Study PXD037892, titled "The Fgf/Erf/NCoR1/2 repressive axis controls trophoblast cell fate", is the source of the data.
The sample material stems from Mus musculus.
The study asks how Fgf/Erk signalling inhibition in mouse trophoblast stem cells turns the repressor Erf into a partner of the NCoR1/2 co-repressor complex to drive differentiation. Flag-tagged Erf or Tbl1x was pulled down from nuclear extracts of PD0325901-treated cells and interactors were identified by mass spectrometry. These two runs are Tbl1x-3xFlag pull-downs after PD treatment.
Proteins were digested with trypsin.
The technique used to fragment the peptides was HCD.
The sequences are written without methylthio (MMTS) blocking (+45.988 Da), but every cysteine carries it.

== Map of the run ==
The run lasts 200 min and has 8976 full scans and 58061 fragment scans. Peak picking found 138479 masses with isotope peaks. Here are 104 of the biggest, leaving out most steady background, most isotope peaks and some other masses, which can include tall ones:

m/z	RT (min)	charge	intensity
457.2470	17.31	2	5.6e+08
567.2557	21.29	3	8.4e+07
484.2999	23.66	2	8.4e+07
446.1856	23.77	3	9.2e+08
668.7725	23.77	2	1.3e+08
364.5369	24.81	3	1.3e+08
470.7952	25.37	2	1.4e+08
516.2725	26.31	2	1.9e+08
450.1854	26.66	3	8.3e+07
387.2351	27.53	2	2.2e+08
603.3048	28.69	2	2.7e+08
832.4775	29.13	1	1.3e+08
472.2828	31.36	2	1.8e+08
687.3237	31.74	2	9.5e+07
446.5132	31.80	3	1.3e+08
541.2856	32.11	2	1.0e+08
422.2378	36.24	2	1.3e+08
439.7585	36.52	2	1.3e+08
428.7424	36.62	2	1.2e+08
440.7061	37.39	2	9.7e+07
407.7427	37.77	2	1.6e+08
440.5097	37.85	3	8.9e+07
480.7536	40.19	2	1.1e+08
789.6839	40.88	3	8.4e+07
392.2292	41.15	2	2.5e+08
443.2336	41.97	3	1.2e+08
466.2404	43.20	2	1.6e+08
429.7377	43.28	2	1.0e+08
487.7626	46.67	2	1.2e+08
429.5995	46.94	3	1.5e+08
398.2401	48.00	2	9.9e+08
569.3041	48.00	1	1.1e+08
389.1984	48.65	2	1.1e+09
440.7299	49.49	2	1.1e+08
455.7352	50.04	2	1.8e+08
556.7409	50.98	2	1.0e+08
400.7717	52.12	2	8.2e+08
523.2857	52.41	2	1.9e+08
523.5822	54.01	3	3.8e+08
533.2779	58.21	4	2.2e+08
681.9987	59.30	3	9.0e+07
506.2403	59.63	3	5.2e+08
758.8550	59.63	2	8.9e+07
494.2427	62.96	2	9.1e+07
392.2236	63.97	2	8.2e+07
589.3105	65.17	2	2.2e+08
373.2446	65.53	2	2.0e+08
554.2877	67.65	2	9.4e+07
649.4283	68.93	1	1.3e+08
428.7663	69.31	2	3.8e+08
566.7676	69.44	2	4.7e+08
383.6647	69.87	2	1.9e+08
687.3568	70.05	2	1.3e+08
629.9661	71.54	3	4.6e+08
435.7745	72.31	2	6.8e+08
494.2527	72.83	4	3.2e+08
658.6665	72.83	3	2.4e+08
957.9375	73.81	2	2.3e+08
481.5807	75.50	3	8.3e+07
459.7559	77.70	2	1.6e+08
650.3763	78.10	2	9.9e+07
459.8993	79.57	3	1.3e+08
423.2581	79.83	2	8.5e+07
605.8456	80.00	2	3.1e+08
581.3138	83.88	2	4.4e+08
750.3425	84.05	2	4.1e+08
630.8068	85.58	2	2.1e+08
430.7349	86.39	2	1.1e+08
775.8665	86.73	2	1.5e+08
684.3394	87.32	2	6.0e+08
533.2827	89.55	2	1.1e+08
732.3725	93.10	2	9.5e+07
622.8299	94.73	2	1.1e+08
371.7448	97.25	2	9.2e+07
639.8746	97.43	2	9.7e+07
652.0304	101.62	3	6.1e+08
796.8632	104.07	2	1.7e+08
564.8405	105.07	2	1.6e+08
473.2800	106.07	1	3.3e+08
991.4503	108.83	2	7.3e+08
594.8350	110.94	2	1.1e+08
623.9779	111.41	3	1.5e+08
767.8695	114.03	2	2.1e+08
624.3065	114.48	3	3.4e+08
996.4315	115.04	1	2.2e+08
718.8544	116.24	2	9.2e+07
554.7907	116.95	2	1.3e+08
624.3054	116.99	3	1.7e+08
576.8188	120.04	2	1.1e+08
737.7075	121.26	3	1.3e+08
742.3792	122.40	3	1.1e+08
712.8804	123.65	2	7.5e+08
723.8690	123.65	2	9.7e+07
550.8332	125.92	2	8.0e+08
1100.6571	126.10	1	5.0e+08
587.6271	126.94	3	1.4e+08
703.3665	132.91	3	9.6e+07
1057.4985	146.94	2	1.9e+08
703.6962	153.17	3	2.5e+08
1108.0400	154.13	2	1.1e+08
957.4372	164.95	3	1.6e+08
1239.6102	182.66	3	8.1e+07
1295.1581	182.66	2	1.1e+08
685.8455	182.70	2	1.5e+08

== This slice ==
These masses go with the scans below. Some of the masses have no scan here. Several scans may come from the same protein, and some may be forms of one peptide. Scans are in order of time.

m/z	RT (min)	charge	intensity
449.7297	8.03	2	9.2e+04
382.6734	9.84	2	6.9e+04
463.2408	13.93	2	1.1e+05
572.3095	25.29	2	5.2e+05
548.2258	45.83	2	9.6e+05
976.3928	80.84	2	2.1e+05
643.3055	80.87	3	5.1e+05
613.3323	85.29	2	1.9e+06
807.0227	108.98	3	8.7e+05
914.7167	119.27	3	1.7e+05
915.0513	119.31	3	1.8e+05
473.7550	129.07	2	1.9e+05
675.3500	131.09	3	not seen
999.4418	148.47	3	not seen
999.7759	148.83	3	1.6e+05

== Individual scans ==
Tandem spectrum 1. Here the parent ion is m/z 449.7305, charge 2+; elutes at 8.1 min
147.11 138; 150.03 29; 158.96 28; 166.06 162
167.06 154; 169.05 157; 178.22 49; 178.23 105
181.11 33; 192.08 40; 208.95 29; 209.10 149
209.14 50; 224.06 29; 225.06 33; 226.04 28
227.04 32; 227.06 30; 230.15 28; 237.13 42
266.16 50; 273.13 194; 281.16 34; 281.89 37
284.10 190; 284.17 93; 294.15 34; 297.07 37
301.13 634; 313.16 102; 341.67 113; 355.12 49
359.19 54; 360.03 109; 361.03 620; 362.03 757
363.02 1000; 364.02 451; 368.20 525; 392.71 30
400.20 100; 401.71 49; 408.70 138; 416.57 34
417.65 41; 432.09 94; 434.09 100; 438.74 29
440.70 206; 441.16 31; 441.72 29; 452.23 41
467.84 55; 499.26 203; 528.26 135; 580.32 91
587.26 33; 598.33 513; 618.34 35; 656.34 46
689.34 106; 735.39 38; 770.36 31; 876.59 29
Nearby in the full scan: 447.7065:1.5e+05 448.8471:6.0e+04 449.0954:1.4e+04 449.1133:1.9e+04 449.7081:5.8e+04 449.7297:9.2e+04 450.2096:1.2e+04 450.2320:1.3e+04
Ions assigned:
301.13	b2
368.20	y6^2+
598.33	y5
499.26	y4
273.13	a2
147.11	y1
400.20	b3
284.17	y2
580.32	y5-H2O
359.19	y6-H2O^2+
266.16	y2-H2O
452.23	int. HVSQ
735.39	y6
Best candidate: YHVSQHK (0.98)

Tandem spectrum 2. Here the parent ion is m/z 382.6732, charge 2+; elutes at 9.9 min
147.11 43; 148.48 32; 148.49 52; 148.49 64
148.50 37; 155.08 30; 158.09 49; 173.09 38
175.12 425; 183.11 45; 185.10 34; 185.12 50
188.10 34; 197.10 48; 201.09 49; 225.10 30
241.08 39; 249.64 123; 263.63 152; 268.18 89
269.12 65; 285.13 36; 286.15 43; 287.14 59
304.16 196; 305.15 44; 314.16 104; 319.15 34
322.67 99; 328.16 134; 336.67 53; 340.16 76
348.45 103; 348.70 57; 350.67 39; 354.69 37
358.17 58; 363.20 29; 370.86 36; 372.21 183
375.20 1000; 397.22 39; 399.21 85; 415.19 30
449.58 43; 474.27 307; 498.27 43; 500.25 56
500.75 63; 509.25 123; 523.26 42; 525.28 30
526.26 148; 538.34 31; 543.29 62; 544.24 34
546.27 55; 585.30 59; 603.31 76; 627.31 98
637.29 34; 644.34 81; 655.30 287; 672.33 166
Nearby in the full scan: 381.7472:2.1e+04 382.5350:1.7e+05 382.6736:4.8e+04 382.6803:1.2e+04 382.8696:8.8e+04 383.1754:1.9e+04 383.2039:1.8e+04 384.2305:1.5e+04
Ions assigned: none
Best candidate: no confident match
Some peaks fit a peptide that may have been co-isolated: KREEEVAER [z=3] - y1 175.12, y2 304.16, y3 375.20, y4 474.27, b4 543.29, y5 603.31, b5 672.33

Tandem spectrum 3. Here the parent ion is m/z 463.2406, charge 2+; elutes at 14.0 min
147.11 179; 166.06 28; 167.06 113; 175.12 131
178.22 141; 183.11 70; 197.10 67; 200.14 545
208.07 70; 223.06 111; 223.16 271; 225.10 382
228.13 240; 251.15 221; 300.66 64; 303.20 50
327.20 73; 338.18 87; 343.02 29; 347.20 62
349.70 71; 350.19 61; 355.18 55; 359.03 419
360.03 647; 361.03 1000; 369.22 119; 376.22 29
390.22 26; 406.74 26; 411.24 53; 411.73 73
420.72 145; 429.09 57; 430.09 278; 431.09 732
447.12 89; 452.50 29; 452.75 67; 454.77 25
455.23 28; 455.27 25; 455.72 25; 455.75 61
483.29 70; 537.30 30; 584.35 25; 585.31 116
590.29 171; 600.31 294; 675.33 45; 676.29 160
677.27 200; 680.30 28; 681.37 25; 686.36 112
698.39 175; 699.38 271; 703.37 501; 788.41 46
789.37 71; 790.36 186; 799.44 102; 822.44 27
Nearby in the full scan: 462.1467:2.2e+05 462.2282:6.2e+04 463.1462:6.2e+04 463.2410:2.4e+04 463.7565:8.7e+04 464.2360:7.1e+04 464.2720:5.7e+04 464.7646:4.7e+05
Ions assigned:
223.16	a2
251.15	b2
147.11	y1
303.20	y3
788.41	y7
675.33	y6
680.30	b6
Best candidate: HLEQN(+0.98)GVK (0.55)

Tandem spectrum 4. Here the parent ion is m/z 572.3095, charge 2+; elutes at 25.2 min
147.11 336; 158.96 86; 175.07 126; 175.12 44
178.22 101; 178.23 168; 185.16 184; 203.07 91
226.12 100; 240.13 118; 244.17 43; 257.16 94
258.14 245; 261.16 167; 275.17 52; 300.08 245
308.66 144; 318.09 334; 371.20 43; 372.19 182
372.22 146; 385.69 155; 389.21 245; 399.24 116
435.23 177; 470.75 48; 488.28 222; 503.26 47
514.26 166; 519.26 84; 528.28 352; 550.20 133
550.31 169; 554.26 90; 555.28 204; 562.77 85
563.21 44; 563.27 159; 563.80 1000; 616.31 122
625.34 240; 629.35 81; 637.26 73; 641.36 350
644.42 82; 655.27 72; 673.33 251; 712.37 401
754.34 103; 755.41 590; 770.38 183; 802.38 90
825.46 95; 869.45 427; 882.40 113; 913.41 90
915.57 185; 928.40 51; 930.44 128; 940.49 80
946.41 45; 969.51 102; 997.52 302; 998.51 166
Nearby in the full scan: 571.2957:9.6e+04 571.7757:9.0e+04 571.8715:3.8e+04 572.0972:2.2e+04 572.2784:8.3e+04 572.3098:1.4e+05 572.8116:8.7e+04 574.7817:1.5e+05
Ions assigned:
563.80	p-NH3^2+
755.41	b6
869.45	b7
528.28	b4
641.36	b5
147.11	y1
389.21	y3
258.14	y2-NH3
372.19	y3-NH3
435.23	b7^2+
399.24	b3
257.16	y2-H2O
275.17	y2
503.26	y4
371.20	y3-H2O
Best candidate: RLEELNNQK (0.99)
Apparently also in the isolation window: DSDLSHVQNK [z=2] - b2 203.07, y2 261.16, b3 318.09, y4 488.28, y5 625.34, b6 655.27, y6 712.37, b7 754.34, y7 825.46, b8 882.40, y8 940.49

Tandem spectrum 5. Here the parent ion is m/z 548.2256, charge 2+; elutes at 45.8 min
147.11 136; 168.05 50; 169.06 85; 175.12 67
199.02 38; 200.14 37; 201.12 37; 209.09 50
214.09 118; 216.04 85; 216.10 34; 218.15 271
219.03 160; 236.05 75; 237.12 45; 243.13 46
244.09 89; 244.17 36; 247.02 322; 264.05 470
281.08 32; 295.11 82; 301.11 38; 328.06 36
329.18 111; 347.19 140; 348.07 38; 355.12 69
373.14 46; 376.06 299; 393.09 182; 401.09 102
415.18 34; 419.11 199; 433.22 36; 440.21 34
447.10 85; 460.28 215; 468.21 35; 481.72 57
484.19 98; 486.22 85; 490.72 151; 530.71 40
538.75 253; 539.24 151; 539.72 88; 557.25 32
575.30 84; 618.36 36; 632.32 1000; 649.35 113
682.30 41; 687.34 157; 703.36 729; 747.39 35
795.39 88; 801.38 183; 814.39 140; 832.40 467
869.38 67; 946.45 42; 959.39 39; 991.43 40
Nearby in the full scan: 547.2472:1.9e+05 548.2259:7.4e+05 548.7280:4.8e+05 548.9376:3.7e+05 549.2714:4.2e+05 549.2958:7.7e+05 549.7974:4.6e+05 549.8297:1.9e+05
Ions assigned:
632.32	y6
703.36	y7
264.05	b2
832.40	y8
247.02	b2-NH3
376.06	b3-NH3
218.15	y2
460.28	y4
393.09	b3
347.19	y3
814.39	y8-H2O
147.11	y1
329.18	y3-H2O
244.09	int. NE
447.10	b4-NH3
575.30	y5
236.05	a2
373.14	int. EAGD
243.13	int. IE
946.45	y9
201.12	y2-NH3
200.14	y2-H2O
216.10	int. NE-CO
415.18	int. GDIE
Best candidate: CNEAGDIEAK (0.99)

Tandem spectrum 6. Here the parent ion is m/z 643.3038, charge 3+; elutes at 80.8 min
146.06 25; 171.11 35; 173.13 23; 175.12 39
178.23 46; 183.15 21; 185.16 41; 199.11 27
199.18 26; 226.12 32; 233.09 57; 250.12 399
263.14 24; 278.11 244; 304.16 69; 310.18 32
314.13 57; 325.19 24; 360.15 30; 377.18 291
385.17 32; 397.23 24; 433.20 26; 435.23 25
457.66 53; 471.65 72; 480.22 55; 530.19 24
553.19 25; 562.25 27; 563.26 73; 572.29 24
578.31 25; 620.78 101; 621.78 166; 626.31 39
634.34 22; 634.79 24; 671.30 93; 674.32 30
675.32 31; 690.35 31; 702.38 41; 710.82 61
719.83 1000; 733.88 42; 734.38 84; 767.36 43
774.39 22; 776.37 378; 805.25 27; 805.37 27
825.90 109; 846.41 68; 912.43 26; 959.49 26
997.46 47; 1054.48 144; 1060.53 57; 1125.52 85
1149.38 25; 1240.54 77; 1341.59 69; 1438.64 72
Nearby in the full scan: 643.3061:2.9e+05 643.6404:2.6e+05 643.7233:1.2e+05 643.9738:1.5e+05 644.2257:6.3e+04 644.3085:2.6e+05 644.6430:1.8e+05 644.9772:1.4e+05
Ions assigned:
719.83	y13^2+
250.12	a2
776.37	y14^2+
377.18	b3
278.11	b2
1054.48	y9
825.90	y15^2+
620.78	y11^2+
671.30	y12^2+
1125.52	y10
1240.54	y11
563.26	y10^2+
1438.64	y13
304.16	y2
1341.59	y12
710.82	y13-H2O^2+
314.13	int. PTD
997.46	y8
767.36	y14-H2O^2+
175.12	y1
171.11	int. PT-CO
385.17	int. PTDA
675.32	b13-NH3^2+
690.35	y5
360.15	b3-NH3
562.25	y4
199.11	int. PT
433.20	y3
263.14	int. YV
Best candidate: NYVLPTDAGGSYKEEER (0.99)

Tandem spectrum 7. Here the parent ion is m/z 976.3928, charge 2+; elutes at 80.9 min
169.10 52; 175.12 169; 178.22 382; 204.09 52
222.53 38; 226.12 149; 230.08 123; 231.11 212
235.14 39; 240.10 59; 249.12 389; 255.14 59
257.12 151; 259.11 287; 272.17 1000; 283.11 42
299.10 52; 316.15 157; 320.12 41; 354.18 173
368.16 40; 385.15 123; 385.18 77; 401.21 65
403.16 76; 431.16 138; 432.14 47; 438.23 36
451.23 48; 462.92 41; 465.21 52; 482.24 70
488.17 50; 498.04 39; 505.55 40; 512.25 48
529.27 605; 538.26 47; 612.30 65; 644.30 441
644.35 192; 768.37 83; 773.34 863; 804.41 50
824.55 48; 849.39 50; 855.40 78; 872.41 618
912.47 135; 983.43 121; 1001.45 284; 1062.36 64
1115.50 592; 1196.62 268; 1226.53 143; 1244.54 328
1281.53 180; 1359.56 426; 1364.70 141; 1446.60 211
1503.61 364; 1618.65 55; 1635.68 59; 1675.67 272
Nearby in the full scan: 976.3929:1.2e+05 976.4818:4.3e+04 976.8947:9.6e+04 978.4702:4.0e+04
Ions assigned:
272.17	y2
773.34	y6
872.41	y7
529.27	y4
1115.50	y9
644.30	y5
1359.56	y11
249.12	a2
1503.61	y13
1244.54	y10
259.11	b2-H2O
1001.45	y8
1675.67	y15
1446.60	y12
175.12	y1
1226.53	y10-H2O
431.16	b4-H2O
230.08	int. GDG
401.21	y3
1062.36	b10-H2O
255.14	y2-NH3
1618.65	y14
488.17	b5-H2O
512.25	y4-NH3
320.12	int. FGD
Best candidate: EFGDGSDENEVEDQEPR (0.99)

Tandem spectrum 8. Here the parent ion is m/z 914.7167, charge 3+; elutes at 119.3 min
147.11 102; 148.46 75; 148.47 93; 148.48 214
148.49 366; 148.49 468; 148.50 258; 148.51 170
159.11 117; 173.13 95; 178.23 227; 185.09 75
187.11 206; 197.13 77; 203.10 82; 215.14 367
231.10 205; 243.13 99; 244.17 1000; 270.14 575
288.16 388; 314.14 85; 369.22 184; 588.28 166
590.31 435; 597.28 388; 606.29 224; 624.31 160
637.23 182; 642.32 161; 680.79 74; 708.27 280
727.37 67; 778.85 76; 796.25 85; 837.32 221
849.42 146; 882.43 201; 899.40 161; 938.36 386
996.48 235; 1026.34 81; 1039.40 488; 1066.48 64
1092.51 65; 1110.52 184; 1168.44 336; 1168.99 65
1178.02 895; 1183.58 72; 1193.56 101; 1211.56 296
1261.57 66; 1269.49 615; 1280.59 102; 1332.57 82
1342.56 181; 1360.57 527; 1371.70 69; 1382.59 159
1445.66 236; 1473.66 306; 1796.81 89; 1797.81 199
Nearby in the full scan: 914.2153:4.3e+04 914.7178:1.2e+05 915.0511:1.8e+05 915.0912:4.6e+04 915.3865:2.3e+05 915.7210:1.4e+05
Ions assigned:
244.17	y2
1269.49	y11
1360.57	b11
1039.40	y9
597.28	b10-H2O^2+
938.36	y8
215.14	a2
1168.44	y10
1473.66	b12
1211.56	b10
708.27	y6
1445.66	a12
996.48	b8
606.29	b10^2+
837.32	y7
231.10	int. TE
1110.52	b9
637.23	y5
1342.56	b11-H2O
642.32	b5
624.31	b5-H2O
1382.59	y12
849.42	b7-H2O
147.11	y1
1193.56	b10-H2O
243.13	b2
203.10	int. TT
1332.57	a11
778.85	b13-H2O^2+
185.09	int. TT-H2O
680.79	b11^2+
1183.58	a10
1092.51	b9-H2O
Best candidate: ELENRPQENTCITETTEACEDPK (0.99)

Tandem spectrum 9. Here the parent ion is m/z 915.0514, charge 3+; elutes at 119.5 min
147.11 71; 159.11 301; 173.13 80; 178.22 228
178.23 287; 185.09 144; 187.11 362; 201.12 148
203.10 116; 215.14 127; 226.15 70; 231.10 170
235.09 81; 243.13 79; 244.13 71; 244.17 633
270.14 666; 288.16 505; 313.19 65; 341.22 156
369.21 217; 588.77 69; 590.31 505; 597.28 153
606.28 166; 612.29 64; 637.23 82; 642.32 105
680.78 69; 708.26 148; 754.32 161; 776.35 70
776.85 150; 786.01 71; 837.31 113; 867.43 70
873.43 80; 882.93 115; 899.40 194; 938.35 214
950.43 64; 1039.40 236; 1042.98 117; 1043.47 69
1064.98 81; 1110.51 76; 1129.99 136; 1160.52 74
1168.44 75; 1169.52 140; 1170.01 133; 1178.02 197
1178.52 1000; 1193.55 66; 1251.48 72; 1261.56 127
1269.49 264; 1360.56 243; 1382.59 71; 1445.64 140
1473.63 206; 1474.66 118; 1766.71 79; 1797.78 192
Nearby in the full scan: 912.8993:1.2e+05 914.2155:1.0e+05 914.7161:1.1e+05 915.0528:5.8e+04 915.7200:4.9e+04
Ions assigned:
244.17	y2
1269.49	y11
1360.56	b11
1039.40	y9
938.35	y8
1473.63	b12
606.28	b10^2+
597.28	b10-H2O^2+
708.26	y6
1445.64	a12
215.14	a2
837.31	y7
642.32	b5
637.23	y5
243.13	b2
1110.51	b9
1168.44	y10
1251.48	y11-H2O
1382.59	y12
147.11	y1
226.15	y2-H2O
867.43	b7
680.78	b11^2+
1193.55	b10-H2O
Best candidate: ELENRPQENTCITETTEACEDPK with an M+1 precursor (0.99)

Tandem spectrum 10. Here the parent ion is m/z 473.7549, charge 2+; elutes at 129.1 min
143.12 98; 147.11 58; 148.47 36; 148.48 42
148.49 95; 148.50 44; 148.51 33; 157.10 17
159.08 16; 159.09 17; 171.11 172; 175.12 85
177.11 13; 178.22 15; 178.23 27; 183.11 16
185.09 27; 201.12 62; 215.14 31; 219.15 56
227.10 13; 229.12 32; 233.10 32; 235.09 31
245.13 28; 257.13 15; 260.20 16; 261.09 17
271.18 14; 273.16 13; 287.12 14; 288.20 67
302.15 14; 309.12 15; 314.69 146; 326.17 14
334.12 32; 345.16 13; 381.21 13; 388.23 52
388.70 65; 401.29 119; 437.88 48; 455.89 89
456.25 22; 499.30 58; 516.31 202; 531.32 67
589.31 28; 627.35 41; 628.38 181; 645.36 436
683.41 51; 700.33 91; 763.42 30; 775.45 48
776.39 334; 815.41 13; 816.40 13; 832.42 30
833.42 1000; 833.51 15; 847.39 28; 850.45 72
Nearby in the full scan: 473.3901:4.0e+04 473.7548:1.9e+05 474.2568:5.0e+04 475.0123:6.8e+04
Ions assigned:
833.42	y7
645.36	y5
776.39	y6
516.31	y4
171.11	b2
401.29	y3
143.12	a2
175.12	y1
288.20	y2
388.70	y6^2+
201.12	int. DL-CO
627.35	y5-H2O
229.12	int. DL
233.10	int. ME-CO
261.09	int. ME
271.18	y2-NH3
302.15	b3
816.40	y7-NH3
815.41	y7-H2O
Best candidate: LGMEDLLR (0.99)

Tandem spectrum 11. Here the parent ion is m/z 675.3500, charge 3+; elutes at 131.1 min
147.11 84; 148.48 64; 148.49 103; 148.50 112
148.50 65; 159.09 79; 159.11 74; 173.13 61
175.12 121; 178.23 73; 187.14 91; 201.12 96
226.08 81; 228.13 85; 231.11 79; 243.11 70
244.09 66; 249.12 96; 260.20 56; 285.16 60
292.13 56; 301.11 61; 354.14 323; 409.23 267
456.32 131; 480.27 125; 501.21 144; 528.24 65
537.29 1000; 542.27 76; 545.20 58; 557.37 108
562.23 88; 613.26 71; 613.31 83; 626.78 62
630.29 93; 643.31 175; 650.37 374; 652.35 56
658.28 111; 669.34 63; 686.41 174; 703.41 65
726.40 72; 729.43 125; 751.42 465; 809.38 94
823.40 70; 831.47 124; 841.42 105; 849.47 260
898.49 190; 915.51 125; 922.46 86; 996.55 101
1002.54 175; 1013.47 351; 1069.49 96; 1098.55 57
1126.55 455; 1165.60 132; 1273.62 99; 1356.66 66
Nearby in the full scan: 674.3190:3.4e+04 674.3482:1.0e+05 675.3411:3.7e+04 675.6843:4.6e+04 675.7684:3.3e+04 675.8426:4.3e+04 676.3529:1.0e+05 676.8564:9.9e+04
Ions assigned:
537.29	y5
751.42	y7
1126.55	b11
650.37	y6
1013.47	b10
409.23	y3
898.49	y8
1165.60	y11-H2O
480.27	y4
175.12	y1
841.42	b8
1273.62	b12
249.12	int. FT
613.31	b6
231.11	int. FT-H2O
542.27	b5
726.40	b7
1356.66	b13-H2O
669.34	p-H2O^3+
1098.55	a11
292.13	b3
Best candidate: GAYIHALDN(+0.98)GLFTLGAPHR (0.95)

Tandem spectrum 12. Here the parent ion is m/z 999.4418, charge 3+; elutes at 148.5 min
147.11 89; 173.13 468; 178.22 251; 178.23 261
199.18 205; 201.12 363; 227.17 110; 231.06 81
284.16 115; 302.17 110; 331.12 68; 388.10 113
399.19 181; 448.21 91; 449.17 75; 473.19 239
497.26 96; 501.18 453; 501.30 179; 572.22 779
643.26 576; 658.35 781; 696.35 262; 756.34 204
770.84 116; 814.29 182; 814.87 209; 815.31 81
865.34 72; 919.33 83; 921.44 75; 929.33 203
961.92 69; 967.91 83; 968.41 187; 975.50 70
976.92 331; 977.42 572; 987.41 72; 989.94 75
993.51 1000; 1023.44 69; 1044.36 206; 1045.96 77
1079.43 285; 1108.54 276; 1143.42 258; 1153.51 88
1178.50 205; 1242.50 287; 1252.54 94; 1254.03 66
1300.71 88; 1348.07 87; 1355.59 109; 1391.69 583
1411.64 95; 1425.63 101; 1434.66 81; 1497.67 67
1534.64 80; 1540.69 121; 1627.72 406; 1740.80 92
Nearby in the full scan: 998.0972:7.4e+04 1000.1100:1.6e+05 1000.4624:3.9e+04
Ions assigned:
993.51	y9
658.35	y6
1391.69	y13
173.13	a2
1627.72	y15
201.12	b2
1108.54	y10
696.35	y13^2+
399.19	int. PSVD
1540.69	y14
770.84	y14^2+
284.16	b3-H2O
302.17	b3
497.26	y9^2+
1740.80	y16
448.21	y4
1348.07	y25^2+
921.44	y17^2+
975.50	y9-H2O
331.12	int. DSQ
1254.03	y23^2+
Best candidate: SLTSTSDSQCVTLSCPSVDPTHPLGESR (0.90)

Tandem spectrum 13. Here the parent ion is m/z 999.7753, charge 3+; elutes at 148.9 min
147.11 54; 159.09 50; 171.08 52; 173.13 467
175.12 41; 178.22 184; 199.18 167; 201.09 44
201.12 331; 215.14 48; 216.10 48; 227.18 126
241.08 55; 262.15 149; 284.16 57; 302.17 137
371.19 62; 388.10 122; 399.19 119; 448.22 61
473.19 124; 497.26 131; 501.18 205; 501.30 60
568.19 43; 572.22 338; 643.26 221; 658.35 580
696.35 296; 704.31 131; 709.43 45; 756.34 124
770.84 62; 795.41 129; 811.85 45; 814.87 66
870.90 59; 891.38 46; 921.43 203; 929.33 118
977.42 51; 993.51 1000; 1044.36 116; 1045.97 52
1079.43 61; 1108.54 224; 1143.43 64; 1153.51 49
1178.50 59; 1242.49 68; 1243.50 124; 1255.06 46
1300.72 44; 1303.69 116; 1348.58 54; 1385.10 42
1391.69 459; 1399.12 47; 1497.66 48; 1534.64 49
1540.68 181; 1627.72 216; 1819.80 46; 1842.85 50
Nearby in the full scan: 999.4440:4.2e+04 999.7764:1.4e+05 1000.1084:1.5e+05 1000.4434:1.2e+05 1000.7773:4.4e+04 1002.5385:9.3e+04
Ions assigned:
993.51	y9
658.35	y6
173.13	a2
1391.69	y13
201.12	b2
696.35	y13^2+
1108.54	y10
1627.72	y15
921.43	y17^2+
1540.68	y14
262.15	y2
302.17	b3
497.26	y9^2+
795.41	y7
399.19	int. PSVD
770.84	y14^2+
371.19	b4-H2O
448.22	y4
870.90	y16^2+
284.16	b3-H2O
216.10	y4-NH3^2+
215.14	int. LT
175.12	y1
Best candidate: SLTSTSDSQCVTLSCPSVDPTHPLGESR with an M+1 precursor (0.98)

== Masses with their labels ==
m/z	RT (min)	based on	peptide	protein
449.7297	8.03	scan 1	YHVSQHK	Zbtb39
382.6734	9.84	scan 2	unassigned	-
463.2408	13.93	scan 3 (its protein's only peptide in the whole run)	HLEQN(+0.98)GVK (uncertain)	Rnf169, if the peptide is right (rests on one peptide)
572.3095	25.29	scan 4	RLEELNNQK	Kif14
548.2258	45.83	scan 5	CNEAGDIEAK	Frg1
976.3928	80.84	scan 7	EFGDGSDENEVEDQEPR	Dnajc21
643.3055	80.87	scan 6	NYVLPTDAGGSYKEEER	Zbtb39
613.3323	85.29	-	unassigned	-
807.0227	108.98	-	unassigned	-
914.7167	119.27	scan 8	ELENRPQENTCITETTEACEDPK	Dnajc21
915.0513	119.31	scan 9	ELENRPQENTCITETTEACEDPK with an M+1 precursor	Dnajc21
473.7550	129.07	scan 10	LGMEDLLR	Zbtb39
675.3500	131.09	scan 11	GAYIHALDN(+0.98)GLFTLGAPHR	Frg1
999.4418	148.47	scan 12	SLTSTSDSQCVTLSCPSVDPTHPLGESR	Zbtb39
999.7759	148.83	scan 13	SLTSTSDSQCVTLSCPSVDPTHPLGESR with an M+1 precursor	Zbtb39

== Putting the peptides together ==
- Scans 1, 6, 10, 12 and 13: 4 peptides of Zinc finger and BTB domain containing 39 (Zbtb39, Q6PDK0). These scans cover residues 109-116, 133-160, 171-187 and 555-561 of its 712 residues.
- Scans 5 and 11: 2 peptides of Protein FRG1 (Frg1, P97376). These scans cover residues 67-85 and 159-168 of its 258 residues.
- Scans 7, 8 and 9: 2 peptides of DnaJ homolog subfamily C member 21 (Dnajc21, E9Q8D0). These scans cover residues 278-294 and 426-448 of its 531 residues.